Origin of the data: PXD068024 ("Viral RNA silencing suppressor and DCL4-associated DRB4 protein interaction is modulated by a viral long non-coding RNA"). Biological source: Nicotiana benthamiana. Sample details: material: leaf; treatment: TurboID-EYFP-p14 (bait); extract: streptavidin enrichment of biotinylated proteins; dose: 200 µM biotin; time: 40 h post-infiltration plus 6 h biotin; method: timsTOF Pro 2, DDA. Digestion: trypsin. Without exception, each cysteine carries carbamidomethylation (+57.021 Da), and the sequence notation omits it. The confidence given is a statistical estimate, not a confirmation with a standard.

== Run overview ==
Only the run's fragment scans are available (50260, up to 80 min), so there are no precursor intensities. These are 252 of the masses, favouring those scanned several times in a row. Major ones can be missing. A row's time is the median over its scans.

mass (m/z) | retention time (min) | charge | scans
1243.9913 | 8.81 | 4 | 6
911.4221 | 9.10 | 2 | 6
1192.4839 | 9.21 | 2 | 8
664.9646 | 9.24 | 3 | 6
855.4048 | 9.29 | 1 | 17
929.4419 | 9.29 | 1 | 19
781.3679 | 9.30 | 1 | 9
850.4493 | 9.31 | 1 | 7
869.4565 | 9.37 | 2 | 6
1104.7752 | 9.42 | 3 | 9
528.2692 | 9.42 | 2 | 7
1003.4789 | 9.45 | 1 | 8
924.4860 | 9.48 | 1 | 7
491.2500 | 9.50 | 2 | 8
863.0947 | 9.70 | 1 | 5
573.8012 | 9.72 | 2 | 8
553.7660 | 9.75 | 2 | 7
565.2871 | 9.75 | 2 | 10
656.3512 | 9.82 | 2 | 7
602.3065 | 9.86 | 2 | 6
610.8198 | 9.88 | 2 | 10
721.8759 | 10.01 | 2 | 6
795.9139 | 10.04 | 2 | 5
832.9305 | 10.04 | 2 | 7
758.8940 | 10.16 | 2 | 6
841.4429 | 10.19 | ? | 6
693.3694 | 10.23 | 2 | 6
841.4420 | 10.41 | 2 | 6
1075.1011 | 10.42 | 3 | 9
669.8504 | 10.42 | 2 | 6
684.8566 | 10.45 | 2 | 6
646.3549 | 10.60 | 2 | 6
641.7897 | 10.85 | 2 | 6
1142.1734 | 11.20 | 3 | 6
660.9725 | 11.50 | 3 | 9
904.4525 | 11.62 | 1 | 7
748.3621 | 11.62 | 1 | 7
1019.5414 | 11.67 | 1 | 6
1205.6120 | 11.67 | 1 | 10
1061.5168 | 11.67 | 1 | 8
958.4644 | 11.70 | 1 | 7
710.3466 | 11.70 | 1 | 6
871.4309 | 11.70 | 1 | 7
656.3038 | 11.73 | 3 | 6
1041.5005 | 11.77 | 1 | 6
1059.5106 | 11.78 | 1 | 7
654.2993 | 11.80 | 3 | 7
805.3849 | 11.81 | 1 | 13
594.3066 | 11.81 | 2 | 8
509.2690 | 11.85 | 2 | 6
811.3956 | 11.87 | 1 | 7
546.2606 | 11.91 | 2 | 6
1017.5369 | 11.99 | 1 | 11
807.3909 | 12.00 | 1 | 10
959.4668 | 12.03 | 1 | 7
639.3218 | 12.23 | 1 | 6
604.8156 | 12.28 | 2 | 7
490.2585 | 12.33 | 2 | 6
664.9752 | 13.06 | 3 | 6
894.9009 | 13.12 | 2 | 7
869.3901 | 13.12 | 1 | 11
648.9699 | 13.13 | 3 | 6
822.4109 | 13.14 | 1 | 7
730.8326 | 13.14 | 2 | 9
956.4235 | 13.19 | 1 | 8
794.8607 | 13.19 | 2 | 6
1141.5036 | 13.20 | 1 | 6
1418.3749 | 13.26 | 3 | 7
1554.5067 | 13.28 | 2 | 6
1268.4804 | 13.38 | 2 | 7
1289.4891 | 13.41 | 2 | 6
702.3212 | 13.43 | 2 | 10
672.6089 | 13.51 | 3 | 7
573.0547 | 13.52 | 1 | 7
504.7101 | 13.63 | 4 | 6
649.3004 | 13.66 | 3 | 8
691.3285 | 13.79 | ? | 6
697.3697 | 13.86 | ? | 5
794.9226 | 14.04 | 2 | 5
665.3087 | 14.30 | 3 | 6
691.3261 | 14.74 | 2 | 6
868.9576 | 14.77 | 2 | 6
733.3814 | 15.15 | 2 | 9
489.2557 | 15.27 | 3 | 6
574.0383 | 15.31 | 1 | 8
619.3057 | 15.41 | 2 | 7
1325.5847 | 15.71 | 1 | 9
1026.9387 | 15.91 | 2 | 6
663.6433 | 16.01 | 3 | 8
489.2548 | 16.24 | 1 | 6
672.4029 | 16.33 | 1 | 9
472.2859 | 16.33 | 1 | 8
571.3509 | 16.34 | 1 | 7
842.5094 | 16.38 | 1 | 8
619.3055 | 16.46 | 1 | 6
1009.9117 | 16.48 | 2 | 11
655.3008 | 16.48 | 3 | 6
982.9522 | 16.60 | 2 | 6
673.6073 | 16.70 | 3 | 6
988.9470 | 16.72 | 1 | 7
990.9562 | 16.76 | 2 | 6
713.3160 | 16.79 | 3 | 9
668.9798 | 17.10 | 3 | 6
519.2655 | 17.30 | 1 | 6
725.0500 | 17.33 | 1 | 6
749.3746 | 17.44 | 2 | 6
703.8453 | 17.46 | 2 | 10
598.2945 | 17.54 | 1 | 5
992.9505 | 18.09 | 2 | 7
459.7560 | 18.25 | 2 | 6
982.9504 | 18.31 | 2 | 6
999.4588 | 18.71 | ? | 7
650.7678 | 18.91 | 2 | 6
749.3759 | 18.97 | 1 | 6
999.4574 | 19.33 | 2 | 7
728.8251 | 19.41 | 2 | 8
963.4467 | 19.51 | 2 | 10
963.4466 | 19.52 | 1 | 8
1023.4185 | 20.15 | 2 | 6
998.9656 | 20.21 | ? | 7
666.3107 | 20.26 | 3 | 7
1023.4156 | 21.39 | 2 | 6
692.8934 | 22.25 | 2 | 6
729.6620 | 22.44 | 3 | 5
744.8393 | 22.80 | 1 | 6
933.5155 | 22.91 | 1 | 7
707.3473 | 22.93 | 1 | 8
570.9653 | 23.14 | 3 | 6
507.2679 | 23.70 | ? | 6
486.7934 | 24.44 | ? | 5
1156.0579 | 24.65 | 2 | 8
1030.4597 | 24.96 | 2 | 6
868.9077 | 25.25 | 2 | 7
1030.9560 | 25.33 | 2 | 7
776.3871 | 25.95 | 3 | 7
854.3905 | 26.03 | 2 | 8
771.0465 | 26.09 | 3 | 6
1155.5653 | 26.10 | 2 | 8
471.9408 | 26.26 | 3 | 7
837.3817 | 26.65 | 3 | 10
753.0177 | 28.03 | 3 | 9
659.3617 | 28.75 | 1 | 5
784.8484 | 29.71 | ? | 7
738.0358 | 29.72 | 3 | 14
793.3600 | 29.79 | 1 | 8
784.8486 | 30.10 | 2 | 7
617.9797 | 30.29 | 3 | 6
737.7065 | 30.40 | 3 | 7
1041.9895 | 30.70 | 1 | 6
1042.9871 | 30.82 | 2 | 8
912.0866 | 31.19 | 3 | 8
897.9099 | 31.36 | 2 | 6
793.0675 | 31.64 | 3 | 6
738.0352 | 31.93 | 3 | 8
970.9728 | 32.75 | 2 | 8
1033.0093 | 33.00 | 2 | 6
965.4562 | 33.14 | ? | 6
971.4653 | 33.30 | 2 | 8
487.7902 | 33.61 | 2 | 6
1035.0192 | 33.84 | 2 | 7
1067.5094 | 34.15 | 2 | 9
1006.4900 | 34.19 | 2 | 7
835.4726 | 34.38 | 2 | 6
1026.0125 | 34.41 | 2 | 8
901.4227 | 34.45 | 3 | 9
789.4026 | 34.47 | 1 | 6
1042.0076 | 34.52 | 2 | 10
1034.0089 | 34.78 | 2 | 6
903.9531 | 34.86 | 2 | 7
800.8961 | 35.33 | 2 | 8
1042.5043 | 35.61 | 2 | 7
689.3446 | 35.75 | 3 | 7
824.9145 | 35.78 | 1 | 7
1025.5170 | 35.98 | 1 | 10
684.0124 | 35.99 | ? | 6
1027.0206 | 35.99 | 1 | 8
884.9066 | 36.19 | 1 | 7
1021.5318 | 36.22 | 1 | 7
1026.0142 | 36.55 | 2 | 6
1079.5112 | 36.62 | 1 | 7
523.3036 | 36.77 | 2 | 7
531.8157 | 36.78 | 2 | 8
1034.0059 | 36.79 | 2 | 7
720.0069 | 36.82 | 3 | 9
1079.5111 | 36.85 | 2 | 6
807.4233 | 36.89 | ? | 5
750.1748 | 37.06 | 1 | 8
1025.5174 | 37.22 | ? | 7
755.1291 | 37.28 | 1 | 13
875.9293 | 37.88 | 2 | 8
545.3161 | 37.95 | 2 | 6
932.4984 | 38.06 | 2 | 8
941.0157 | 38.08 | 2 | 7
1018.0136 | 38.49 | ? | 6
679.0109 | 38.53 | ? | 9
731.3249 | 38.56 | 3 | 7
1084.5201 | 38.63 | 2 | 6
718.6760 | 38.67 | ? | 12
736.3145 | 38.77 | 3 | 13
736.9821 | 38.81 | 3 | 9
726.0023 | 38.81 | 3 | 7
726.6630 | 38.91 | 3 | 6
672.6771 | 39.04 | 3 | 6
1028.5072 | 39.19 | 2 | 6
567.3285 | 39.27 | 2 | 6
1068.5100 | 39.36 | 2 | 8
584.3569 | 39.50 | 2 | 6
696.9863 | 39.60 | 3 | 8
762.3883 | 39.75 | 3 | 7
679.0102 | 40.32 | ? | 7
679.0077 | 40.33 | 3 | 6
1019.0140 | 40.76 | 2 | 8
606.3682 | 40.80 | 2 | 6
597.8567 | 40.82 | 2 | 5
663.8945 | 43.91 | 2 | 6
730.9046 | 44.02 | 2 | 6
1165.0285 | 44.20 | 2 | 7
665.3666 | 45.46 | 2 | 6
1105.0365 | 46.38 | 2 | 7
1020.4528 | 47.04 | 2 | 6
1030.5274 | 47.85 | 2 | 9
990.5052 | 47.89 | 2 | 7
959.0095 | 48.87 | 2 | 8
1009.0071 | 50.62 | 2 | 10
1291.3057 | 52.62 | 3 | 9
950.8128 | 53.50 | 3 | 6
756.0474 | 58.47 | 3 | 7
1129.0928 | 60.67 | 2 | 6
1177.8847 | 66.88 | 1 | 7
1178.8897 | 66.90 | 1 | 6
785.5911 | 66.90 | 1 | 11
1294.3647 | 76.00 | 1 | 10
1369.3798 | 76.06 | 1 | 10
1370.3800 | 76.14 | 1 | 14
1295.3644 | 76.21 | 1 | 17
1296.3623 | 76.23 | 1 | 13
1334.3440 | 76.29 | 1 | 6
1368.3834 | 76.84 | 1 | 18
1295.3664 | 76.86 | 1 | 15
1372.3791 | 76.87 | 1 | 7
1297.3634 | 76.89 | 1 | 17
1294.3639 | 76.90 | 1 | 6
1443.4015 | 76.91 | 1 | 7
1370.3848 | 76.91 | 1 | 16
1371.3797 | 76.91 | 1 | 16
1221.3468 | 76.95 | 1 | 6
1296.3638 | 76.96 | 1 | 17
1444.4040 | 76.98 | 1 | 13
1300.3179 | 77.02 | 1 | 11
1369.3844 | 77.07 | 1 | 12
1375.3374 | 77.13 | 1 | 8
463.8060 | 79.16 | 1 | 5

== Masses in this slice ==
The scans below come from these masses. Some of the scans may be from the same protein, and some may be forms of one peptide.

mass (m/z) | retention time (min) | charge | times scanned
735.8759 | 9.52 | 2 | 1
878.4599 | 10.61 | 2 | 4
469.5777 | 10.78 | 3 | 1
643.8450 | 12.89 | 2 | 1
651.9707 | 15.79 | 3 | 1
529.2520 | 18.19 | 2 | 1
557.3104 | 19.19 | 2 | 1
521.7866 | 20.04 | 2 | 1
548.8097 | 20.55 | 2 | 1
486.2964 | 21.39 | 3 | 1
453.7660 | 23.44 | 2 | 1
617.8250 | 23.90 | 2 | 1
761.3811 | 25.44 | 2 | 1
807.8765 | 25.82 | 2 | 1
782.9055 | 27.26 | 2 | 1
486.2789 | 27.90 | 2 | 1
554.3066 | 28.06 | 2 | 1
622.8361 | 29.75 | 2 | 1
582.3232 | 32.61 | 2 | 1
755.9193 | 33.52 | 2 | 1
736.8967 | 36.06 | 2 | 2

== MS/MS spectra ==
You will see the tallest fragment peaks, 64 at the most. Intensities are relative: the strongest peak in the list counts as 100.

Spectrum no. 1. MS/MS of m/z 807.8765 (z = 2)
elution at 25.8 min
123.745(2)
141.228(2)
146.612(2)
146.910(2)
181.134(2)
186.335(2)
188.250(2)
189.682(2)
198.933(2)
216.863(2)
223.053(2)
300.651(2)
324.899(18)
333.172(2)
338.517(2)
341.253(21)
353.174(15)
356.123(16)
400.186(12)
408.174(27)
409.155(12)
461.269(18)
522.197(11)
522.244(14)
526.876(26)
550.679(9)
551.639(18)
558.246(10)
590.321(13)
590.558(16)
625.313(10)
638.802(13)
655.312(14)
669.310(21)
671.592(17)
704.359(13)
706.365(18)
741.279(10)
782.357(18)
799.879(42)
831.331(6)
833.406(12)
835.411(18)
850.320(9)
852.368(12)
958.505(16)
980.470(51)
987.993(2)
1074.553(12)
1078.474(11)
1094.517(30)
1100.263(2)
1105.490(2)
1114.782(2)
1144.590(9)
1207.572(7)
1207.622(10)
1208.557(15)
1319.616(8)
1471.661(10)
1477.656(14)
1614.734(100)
Putative peptide: MFEINFENEKGEK
Estimated probability: 99%
Protein: proline--tRNA ligase (LOC104226125, A0A1U7WCD8, Nicotiana sylvestris)
Matched peaks: y3 = 333.172, y4 = 461.269, y5 = 590.321, y6 = 704.359, b6 = 782.357, y7 = 833.406, y8 = 980.470, y9 = 1094.517, y10 = 1207.572, y11-NH3 = 1319.616

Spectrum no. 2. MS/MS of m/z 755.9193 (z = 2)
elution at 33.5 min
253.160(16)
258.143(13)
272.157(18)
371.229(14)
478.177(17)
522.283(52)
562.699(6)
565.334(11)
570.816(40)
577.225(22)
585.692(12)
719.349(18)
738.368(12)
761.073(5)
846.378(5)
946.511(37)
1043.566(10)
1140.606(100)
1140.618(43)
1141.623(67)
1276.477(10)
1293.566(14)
Putative peptide: VSALPPPLQAGAFSR
Estimated probability: 90%
Protein: AT-rich interactive domain-containing protein 4 (LOC104230876, A0A1U7X5B9, Nicotiana sylvestris)
Matched peaks: b3 = 258.143, b4 = 371.229, y10^2 = 522.283, b6 = 565.334, y11^2 = 570.816, y7-NH3 = 719.349, y9 = 946.511, y10 = 1043.566, y11 = 1140.618

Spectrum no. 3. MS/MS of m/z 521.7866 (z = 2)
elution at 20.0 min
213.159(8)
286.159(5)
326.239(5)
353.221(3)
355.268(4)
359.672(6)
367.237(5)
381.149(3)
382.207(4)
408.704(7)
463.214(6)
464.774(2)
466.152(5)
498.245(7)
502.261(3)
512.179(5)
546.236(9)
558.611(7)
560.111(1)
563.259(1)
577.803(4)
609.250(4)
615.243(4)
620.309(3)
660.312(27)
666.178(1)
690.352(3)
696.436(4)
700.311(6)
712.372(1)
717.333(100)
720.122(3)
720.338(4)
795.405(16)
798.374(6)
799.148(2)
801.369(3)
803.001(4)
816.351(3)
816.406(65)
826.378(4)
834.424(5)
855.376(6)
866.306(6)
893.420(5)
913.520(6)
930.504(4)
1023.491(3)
Putative peptide: LLVGPQMER
Estimated probability: 98%
Protein: Probable phosphoinositide phosphatase SAC9 (LOC107819368, A0A1S4CIC9, Nicotiana tabacum)
Matched peaks: int. LV = 213.159, b3 = 326.239, int. VGPQ = 382.207, y7^2 = 408.704, y4-NH3 = 546.236, y4 = 563.259, y5 = 660.312, y6-NH3 = 700.311, y6 = 717.333, y7 = 816.406

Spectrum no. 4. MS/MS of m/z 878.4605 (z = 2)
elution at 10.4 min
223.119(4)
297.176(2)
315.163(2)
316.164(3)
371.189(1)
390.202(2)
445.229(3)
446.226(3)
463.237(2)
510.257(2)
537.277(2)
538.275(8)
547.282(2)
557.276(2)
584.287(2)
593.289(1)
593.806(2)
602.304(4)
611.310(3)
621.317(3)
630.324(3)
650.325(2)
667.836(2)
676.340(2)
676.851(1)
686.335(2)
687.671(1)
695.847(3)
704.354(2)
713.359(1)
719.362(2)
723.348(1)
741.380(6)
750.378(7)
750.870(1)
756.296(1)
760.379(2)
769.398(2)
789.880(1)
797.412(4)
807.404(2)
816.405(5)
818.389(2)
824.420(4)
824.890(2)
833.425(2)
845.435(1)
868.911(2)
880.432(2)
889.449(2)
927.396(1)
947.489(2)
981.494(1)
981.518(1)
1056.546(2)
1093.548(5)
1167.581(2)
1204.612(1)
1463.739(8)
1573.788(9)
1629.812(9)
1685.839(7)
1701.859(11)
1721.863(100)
Putative peptide: no peptide assigned

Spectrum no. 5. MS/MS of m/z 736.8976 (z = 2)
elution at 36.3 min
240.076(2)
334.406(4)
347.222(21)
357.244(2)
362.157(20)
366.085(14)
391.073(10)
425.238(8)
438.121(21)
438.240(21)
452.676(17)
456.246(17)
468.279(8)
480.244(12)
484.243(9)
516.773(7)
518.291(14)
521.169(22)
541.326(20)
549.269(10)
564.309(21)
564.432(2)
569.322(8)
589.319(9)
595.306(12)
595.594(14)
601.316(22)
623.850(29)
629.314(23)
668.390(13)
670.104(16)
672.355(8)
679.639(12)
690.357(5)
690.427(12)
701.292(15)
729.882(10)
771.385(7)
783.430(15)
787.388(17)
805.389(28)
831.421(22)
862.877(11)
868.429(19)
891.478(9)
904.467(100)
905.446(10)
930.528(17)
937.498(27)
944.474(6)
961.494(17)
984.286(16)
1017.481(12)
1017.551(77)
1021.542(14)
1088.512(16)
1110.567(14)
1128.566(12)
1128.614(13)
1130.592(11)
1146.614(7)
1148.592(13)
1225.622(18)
Putative peptide: DLVQIVDTAEIEK
Estimated probability: 99%
Protein: Glutamyl-tRNA(Gln) amidotransferase subunit B, chloroplastic/mitochondrial (LOC104243794, A0A1U7Y5V7, Nicotiana sylvestris)
Matched peaks: b4-H2O = 438.240, b4 = 456.246, y4 = 518.291, y10-H2O^2 = 564.309, b5 = 569.322, y5 = 589.319, b6 = 668.390, y6-H2O = 672.355, y6 = 690.357, b7 = 783.430, y7-H2O = 787.388, y7 = 805.389, y8 = 904.467, b9-H2O = 937.498, y9 = 1017.551, y10-NH3 = 1128.566

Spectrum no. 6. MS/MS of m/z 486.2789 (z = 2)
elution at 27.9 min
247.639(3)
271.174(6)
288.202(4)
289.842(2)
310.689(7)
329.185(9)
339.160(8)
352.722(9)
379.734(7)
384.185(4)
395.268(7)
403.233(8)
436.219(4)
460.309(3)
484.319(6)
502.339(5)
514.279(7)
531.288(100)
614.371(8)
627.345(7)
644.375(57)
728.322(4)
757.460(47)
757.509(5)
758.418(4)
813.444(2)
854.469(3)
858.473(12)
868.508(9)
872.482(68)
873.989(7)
Putative peptide: VDLIQDLR
Estimated probability: 99%
Protein: Nucleolar protein 10 (LOC104217366, A0A1U7VHS4, Nicotiana sylvestris)
Matched peaks: y2-NH3 = 271.174, y2 = 288.202, y3 = 403.233, y4 = 531.288, y5-NH3 = 627.345, y5 = 644.375, y6 = 757.460, y7-H2O = 854.469, y7 = 872.482

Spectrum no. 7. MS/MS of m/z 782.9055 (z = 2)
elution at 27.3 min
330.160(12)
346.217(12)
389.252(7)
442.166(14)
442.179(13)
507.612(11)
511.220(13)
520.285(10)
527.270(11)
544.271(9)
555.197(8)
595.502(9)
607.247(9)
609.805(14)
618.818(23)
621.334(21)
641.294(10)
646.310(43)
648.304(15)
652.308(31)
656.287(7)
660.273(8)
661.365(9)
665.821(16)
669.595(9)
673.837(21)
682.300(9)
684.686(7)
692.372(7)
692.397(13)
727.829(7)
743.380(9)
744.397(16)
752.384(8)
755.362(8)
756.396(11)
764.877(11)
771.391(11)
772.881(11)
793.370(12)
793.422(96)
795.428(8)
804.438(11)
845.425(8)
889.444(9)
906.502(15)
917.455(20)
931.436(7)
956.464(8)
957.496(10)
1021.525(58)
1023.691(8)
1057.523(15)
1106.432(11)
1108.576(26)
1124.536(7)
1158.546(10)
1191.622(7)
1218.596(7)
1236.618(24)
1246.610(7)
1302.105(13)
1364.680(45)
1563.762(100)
Putative peptide: SLQQSDLTATMLTR
Estimated probability: 99%
Protein: Uncharacterized protein LOC107794871 (LOC107794871, A0A1S4A8J0, Nicotiana tabacum)
Matched peaks: y3 = 389.252, y4 = 520.285, b5 = 544.271, y11-H2O^2 = 609.805, y11^2 = 618.818, y5 = 621.334, b6-H2O = 641.294, y12-H2O^2 = 673.837, y6 = 692.372, b7-NH3 = 755.362, y7 = 793.422, y8 = 906.502, y9 = 1021.525, y10 = 1108.576, b11-H2O = 1158.546, y11-H2O = 1218.596, y11 = 1236.618, y12 = 1364.680

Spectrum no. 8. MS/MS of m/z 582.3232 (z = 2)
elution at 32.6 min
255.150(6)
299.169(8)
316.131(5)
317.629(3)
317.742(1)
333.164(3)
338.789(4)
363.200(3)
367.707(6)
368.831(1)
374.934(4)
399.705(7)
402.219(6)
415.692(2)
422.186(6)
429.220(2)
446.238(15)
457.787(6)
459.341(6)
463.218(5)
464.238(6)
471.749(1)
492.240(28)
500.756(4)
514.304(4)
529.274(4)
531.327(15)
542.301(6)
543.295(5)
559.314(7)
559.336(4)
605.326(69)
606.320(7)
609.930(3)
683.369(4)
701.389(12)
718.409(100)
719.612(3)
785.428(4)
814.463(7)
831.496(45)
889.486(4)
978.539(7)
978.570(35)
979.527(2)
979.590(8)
Putative peptide: GQFLLLESTR
Estimated probability: 99%
Protein: Uncharacterized protein LOC104242230 (LOC104242230, A0A1U7Y0X0, Nicotiana sylvestris)
Matched peaks: b3-NH3 = 316.131, y3 = 363.200, b4-NH3 = 429.220, b4 = 446.238, y4 = 492.240, a5 = 531.327, b5-NH3 = 542.301, b5 = 559.314, y5 = 605.326, y6-NH3 = 701.389, y6 = 718.409, y7-NH3 = 814.463, y7 = 831.496, y8 = 978.570

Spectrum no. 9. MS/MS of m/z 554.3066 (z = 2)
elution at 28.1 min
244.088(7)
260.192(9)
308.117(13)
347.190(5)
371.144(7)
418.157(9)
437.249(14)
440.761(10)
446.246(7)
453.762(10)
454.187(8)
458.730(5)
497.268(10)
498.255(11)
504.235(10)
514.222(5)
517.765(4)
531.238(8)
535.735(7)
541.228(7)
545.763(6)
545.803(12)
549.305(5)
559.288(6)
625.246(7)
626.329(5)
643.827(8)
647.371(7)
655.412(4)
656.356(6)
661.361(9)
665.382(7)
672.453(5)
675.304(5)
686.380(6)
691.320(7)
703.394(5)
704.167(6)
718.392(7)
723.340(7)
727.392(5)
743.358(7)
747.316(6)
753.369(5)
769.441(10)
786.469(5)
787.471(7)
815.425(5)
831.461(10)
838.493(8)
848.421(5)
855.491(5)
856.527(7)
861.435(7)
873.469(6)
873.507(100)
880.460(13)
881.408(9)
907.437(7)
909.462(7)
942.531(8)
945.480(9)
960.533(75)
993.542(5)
Putative peptide: FSSDQLGLLK
Estimated probability: 90%
Protein: Shikimate O-hydroxycinnamoyltransferase-like (LOC104246474, A0A1U7Y8Z3, Nicotiana sylvestris)
Matched peaks: y2 = 260.192, int. SSDQ = 418.157, y8^2 = 437.249, p-NH3^2 = 545.803, y7-NH3 = 769.441, y7 = 786.469, b8 = 848.421, y8-H2O = 855.491, y8 = 873.507, y9-H2O = 942.531, y9 = 960.533

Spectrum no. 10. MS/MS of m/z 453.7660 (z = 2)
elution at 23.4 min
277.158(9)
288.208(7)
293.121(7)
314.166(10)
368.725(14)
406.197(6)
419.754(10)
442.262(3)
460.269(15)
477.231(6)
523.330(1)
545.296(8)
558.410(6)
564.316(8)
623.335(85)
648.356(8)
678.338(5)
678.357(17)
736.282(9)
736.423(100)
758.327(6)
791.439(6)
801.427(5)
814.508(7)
Putative peptide: GILYEAIK
Estimated probability: 70%
Other candidates: none of these (30%)
Protein: Thylakoid lumenal 29 kDa protein, chloroplastic (LOC104249444, A0A1U7YJA5, Nicotiana sylvestris), if the peptide is right
Matched peaks: int. LYE = 406.197, y4-H2O = 442.262, y4 = 460.269, int. LYEA = 477.231, y5 = 623.335, y6 = 736.423

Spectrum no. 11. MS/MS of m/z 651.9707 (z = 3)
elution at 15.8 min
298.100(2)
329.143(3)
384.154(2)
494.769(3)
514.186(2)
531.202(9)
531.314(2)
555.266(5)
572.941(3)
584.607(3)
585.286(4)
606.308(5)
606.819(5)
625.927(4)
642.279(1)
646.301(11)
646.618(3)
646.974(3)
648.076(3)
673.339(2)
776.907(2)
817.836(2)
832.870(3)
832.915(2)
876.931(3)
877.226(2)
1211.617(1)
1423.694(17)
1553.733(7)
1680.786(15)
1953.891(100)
Putative peptide: SDAQEPDPEGRVPQWDK
Estimated probability: 90%
Protein: Thylakoid lumenal 29 kDa protein, chloroplastic (LOC104249444, A0A1U7YJA5, Nicotiana sylvestris)
Matched peaks: int. AQE = 329.143, b4-H2O = 384.154, b5-NH3 = 514.186, b5 = 531.202, y10^2 = 606.308, p-NH3^3 = 646.301, y5 = 673.339, y10 = 1211.617, y12 = 1423.694, y14 = 1680.786, p = 1953.891

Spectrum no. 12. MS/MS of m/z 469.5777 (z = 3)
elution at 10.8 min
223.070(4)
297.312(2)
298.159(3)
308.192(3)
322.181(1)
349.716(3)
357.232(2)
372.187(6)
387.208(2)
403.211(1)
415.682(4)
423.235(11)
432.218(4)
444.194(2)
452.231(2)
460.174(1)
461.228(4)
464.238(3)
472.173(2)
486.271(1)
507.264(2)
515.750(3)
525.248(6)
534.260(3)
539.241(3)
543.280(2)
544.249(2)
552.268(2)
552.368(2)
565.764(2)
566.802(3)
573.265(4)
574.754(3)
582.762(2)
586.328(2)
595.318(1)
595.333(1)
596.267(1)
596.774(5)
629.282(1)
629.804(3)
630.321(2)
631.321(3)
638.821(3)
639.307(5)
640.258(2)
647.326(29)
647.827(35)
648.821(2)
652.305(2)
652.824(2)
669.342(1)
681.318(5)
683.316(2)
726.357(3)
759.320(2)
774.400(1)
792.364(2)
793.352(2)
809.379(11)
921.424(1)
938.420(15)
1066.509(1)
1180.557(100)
Putative peptide: ILNKEQEETFR
Estimated probability: 99%
Protein: Uncharacterized protein LOC107794871 (LOC107794871, A0A1S4A8J0, Nicotiana tabacum)
Matched peaks: y2 = 322.181, int. NKE = 372.187, y3 = 423.235, y8-NH3^2 = 525.248, y4-H2O = 534.260, b9^2 = 543.280, y4 = 552.268, y10-NH3^2 = 638.821, y10^2 = 647.326, y10^2+i = 647.827, y5 = 681.318, y6 = 809.379, y7 = 938.420, y8 = 1066.509, y9 = 1180.557

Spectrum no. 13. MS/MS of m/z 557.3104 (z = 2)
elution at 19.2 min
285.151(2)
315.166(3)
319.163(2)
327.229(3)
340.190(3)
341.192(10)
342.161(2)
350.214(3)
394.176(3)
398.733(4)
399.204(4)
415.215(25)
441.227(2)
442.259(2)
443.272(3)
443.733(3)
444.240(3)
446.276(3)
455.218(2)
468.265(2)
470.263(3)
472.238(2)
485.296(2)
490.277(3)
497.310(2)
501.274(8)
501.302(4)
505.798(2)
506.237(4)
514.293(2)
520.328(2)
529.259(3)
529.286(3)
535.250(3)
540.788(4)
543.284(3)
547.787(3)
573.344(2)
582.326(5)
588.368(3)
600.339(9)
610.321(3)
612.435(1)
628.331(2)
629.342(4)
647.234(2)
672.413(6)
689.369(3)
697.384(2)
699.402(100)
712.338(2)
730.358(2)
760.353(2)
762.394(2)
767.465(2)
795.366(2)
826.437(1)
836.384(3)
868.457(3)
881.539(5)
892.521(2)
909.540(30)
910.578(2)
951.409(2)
Putative peptide: VKVDSAVPLEG
Estimated probability: 99%
Protein: Protein ENHANCED DISEASE RESISTANCE 2 (LOC107761330, A0A1S3X5C8, Nicotiana tabacum)
Matched peaks: b8^2 = 398.733, y4 = 415.215, b4 = 442.259, b9-H2O^2 = 446.276, y5 = 514.293, b6-H2O = 582.326, b6 = 600.339, b7 = 699.402, y9-H2O = 868.457, a9 = 881.539, b9-NH3 = 892.521, b9 = 909.540

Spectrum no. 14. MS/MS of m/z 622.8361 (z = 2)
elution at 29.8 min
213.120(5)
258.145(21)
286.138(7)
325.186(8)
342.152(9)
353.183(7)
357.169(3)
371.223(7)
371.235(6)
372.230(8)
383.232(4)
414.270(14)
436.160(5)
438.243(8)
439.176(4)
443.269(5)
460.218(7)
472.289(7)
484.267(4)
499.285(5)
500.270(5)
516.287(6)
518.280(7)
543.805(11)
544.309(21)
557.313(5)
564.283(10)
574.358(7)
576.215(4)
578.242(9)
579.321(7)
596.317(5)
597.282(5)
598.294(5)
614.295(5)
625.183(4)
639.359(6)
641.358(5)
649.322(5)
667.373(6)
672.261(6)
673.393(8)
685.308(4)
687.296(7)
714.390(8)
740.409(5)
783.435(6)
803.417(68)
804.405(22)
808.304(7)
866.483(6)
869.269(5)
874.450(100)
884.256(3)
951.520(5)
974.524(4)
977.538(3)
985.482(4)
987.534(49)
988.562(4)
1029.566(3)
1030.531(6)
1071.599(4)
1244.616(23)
Putative peptide: SAVLAGIDELEK
Estimated probability: 99%
Protein: Uncharacterized protein LOC107794871 (LOC107794871, A0A1S4A8J0, Nicotiana tabacum)
Matched peaks: b3 = 258.145, int. GID = 286.138, b4 = 371.223, b6 = 499.285, y4-H2O = 500.270, y4 = 518.280, y10^2 = 543.805, y11^2 = 579.321, y7 = 803.417, y8 = 874.450, b10-H2O = 951.520, y9 = 987.534

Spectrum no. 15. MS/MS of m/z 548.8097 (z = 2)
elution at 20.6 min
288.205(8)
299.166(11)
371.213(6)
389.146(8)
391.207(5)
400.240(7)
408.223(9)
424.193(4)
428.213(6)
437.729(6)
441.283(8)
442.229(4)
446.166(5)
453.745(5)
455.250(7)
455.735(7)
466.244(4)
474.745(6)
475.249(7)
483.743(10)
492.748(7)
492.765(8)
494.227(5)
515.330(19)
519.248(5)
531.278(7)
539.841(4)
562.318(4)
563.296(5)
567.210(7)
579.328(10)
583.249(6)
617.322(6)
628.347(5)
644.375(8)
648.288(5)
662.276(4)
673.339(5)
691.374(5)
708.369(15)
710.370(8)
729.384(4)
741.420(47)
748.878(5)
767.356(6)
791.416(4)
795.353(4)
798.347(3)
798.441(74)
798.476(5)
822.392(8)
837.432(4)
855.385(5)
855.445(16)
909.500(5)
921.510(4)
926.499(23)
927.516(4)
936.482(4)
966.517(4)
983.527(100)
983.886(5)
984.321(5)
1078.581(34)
Putative peptide: IGQGPENLLR
Estimated probability: 99%
Protein: Protein ENHANCED DISEASE RESISTANCE 2 (LOC107761330, A0A1S3X5C8, Nicotiana tabacum)
Matched peaks: y2 = 288.205, b3 = 299.166, y6^2 = 371.213, y7-NH3^2 = 391.207, y8-NH3^2 = 455.250, y9-NH3^2 = 483.743, y4 = 515.330, y5 = 644.375, y6 = 741.420, b8-H2O = 791.416, y7 = 798.441, y8 = 926.499, y9-NH3 = 966.517, y9 = 983.527

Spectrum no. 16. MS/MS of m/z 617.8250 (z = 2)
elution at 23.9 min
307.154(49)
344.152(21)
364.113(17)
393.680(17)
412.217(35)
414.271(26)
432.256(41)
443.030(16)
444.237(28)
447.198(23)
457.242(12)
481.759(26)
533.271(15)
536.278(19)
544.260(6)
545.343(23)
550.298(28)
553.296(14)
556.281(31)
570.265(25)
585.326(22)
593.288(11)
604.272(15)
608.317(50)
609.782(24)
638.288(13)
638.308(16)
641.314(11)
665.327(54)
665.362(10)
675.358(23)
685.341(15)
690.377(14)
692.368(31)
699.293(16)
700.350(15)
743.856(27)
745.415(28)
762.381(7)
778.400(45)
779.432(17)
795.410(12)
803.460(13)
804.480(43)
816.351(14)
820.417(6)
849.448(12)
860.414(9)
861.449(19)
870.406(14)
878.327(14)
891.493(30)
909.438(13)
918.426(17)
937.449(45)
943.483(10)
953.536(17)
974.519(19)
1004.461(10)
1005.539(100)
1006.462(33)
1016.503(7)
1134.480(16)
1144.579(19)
Putative peptide: TQNLLDFQQK
Estimated probability: 99%
Protein: RNA helicase (LOC104236065, A0A1U7XMN8, Nicotiana sylvestris)
Matched peaks: b3 = 344.152, b4 = 457.242, y4-NH3 = 533.271, y4 = 550.298, b5-NH3 = 553.296, y5 = 665.327, b6 = 685.341, y6 = 778.400, y7 = 891.493, y8 = 1005.539

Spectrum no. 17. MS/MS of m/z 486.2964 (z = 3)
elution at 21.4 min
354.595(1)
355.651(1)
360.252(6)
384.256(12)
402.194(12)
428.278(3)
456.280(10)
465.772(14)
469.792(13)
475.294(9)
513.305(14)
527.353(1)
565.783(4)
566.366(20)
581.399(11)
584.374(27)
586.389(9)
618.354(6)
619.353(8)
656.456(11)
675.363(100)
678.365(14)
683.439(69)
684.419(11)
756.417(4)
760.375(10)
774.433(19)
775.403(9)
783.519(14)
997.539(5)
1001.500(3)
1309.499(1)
Putative peptide: KVVTVGVVGGSDLVK
Estimated probability: 90%
Protein: Phosphomannomutase (PMM, Q1W375, Nicotiana benthamiana)
Matched peaks: y4-H2O = 456.280, y10^2 = 465.772, b5 = 527.353, b6-H2O = 566.366, b6 = 584.374, y7 = 675.363, b7 = 683.439, y8-H2O = 756.417, y8 = 774.433

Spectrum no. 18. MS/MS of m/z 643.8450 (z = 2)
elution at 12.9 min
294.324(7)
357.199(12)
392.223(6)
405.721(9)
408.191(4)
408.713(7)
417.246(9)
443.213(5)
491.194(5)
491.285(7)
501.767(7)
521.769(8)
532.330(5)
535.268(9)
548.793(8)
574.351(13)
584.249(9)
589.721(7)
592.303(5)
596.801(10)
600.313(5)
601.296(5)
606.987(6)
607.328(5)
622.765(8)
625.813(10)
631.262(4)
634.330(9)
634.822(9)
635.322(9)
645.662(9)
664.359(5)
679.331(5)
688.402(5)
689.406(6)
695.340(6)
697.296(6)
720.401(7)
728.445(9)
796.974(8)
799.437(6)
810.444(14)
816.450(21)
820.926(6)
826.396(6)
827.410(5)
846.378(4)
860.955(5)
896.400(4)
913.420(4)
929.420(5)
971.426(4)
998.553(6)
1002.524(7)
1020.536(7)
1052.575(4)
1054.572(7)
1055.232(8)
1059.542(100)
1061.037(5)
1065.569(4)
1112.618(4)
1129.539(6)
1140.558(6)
Putative peptide: NIGGEQNLASGVK
Estimated probability: 90%
Protein: Large ribosomal subunit protein bL28m (LOC104225529, A0A1U7WN12, Nicotiana sylvestris)
Matched peaks: y10^2 = 501.767, y11-NH3^2 = 521.769, y6 = 574.351, p-H2O^2 = 634.822, p-NH3^2 = 635.322, y7 = 688.402, y8-NH3 = 799.437, y8 = 816.450, b8 = 826.396, y10 = 1002.524, y11 = 1059.542, b12 = 1140.558

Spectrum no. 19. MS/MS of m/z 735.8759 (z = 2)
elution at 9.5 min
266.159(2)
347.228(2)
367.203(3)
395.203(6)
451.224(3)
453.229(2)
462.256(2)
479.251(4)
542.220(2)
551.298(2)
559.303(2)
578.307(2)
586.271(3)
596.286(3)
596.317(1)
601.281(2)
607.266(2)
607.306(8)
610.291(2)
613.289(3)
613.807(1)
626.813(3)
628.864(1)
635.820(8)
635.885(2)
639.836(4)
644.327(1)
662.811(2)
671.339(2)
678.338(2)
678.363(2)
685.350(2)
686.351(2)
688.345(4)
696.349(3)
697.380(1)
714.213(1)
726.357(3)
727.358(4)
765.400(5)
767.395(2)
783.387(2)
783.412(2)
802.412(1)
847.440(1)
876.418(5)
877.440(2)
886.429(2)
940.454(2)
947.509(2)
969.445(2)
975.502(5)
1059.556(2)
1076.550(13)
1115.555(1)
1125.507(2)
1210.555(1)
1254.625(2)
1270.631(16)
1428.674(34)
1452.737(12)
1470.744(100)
Putative peptide: TVGHTVTSPEDTVK
Estimated probability: 99%
Protein: Phosphomannomutase (PMM, Q1W375, Nicotiana benthamiana)
Matched peaks: y3 = 347.228, b4 = 395.203, y4 = 462.256, y9-H2O^2 = 479.251, y11^2 = 607.306, b12^2 = 613.289, y12-H2O^2 = 626.813, y12^2 = 635.820, b13^2 = 662.811, b7-H2O = 678.363, y13^2 = 685.350, y6 = 688.345, p-NH3^2 = 727.358, b8-H2O = 765.400, b8 = 783.412, y8 = 876.418, y9 = 975.502, y10 = 1076.550, y12 = 1270.631, p = 1470.744

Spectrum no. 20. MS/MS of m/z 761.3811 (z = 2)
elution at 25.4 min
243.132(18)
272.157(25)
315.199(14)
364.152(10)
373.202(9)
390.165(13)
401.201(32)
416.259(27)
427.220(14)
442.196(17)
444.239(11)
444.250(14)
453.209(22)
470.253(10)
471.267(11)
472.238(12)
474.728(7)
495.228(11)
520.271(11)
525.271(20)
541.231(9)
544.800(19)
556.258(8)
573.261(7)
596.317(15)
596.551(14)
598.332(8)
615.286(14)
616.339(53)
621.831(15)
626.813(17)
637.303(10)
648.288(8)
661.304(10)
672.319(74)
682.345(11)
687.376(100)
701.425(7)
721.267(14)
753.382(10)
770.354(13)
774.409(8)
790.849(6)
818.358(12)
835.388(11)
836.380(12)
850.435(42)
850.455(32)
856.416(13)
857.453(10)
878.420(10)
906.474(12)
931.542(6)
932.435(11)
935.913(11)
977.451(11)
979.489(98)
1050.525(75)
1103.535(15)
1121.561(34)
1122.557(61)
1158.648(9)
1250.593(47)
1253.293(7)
Putative peptide: TGIEAAEYAAELQR
Estimated probability: 99%
Protein: Glutamyl-tRNA(Gln) amidotransferase subunit B, chloroplastic/mitochondrial (LOC104243794, A0A1U7Y5V7, Nicotiana sylvestris)
Matched peaks: int. IE = 243.132, b3 = 272.157, int. AEY = 364.152, b4 = 401.201, y3 = 416.259, b5 = 472.238, b6-H2O = 525.271, y5-H2O = 598.332, y5 = 616.339, b7 = 672.319, y12^2 = 682.345, y6 = 687.376, b8 = 835.388, y7 = 850.435, b10 = 977.451, y8 = 979.489, y9 = 1050.525, y10-H2O = 1103.535, y10 = 1121.561, y11 = 1250.593

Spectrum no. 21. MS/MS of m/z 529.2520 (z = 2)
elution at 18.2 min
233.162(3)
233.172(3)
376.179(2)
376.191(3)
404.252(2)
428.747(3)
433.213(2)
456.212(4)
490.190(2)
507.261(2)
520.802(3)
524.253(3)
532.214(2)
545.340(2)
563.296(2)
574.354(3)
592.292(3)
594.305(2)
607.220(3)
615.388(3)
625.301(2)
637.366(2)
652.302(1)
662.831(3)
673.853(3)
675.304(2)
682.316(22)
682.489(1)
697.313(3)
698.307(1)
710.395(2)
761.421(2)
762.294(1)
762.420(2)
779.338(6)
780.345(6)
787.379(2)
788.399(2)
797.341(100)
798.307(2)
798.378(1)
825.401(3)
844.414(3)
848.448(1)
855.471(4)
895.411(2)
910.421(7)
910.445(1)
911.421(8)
Putative peptide: FIDGTDSFR
Estimated probability: 99%
Protein: Protein ENHANCED DISEASE RESISTANCE 2 (LOC107761330, A0A1S3X5C8, Nicotiana tabacum)
Matched peaks: b3 = 376.191, b4 = 433.213, y4 = 524.253, y5 = 625.301, y6 = 682.316, y7-H2O = 779.338, y8 = 910.445

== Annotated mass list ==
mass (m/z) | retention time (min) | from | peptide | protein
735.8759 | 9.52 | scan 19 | TVGHTVTSPEDTVK | PMM
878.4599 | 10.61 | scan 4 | unknown | -
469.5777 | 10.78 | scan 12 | ILNKEQEETFR | Uncharacterized protein LOC107794871 (A0A1S4A8J0)
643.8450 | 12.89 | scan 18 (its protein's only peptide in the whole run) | NIGGEQNLASGVK | Large ribosomal subunit protein bL28m (A0A1U7WN12) (rests on one peptide)
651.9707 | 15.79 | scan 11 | SDAQEPDPEGRVPQWDK | Thylakoid lumenal 29 kDa protein, chloroplastic (A0A1U7YJA5)
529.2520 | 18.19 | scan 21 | FIDGTDSFR | Protein ENHANCED DISEASE RESISTANCE 2 (A0A1S3X5C8)
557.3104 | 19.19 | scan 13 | VKVDSAVPLEG | Protein ENHANCED DISEASE RESISTANCE 2 (A0A1S3X5C8)
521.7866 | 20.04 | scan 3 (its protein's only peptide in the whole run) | LLVGPQMER | Probable phosphoinositide phosphatase SAC9 (A0A1S4CIC9) (rests on one peptide)
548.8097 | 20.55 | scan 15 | IGQGPENLLR | Protein ENHANCED DISEASE RESISTANCE 2 (A0A1S3X5C8)
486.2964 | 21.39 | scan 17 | KVVTVGVVGGSDLVK | PMM
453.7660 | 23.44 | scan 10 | GILYEAIK (uncertain) | Thylakoid lumenal 29 kDa protein, chloroplastic (A0A1U7YJA5), if the peptide is right
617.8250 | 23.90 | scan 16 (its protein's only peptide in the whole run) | TQNLLDFQQK | RNA helicase (A0A1U7XMN8) (rests on one peptide)
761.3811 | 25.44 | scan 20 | TGIEAAEYAAELQR | Glutamyl-tRNA(Gln) amidotransferase subunit B, chloroplastic/mitochondrial (A0A1U7Y5V7)
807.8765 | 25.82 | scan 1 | MFEINFENEKGEK | proline--tRNA ligase (A0A1U7WCD8)
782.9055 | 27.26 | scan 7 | SLQQSDLTATMLTR | Uncharacterized protein LOC107794871 (A0A1S4A8J0)
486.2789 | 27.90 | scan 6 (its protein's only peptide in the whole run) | VDLIQDLR | Nucleolar protein 10 (A0A1U7VHS4) (rests on one peptide)
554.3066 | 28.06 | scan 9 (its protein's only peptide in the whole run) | FSSDQLGLLK | Shikimate O-hydroxycinnamoyltransferase-like (A0A1U7Y8Z3) (rests on one peptide)
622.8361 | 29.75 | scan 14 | SAVLAGIDELEK | Uncharacterized protein LOC107794871 (A0A1S4A8J0)
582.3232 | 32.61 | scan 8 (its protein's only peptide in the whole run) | GQFLLLESTR | Uncharacterized protein LOC104242230 (A0A1U7Y0X0) (rests on one peptide)
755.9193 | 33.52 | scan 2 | VSALPPPLQAGAFSR | AT-rich interactive domain-containing protein 4 (A0A1U7X5B9)
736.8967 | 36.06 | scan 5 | DLVQIVDTAEIEK | Glutamyl-tRNA(Gln) amidotransferase subunit B, chloroplastic/mitochondrial (A0A1U7Y5V7)

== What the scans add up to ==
- Scans 5 and 20: 2 peptides of Glutamyl-tRNA(Gln) amidotransferase subunit B, chloroplastic/mitochondrial (LOC104243794, A0A1U7Y5V7, Nicotiana sylvestris). These scans cover residues 230-243 and 480-492 of its 548 residues.
- Scans 7, 12 and 14: 3 peptides of Uncharacterized protein LOC107794871 (LOC107794871, A0A1S4A8J0, Nicotiana tabacum). These scans cover residues 44-54, 57-68 and 129-142 of its 434 residues.
- Scans 13, 15 and 21: 3 peptides of Protein ENHANCED DISEASE RESISTANCE 2 (LOC107761330, A0A1S3X5C8, Nicotiana tabacum). These scans cover residues 185-194, 634-642 and 740-750 of its 750 residues.
- Scans 17 and 19: 2 peptides of Phosphomannomutase (PMM, Q1W375, Nicotiana benthamiana). These scans cover residues 38-52 and 225-238 of its 252 residues.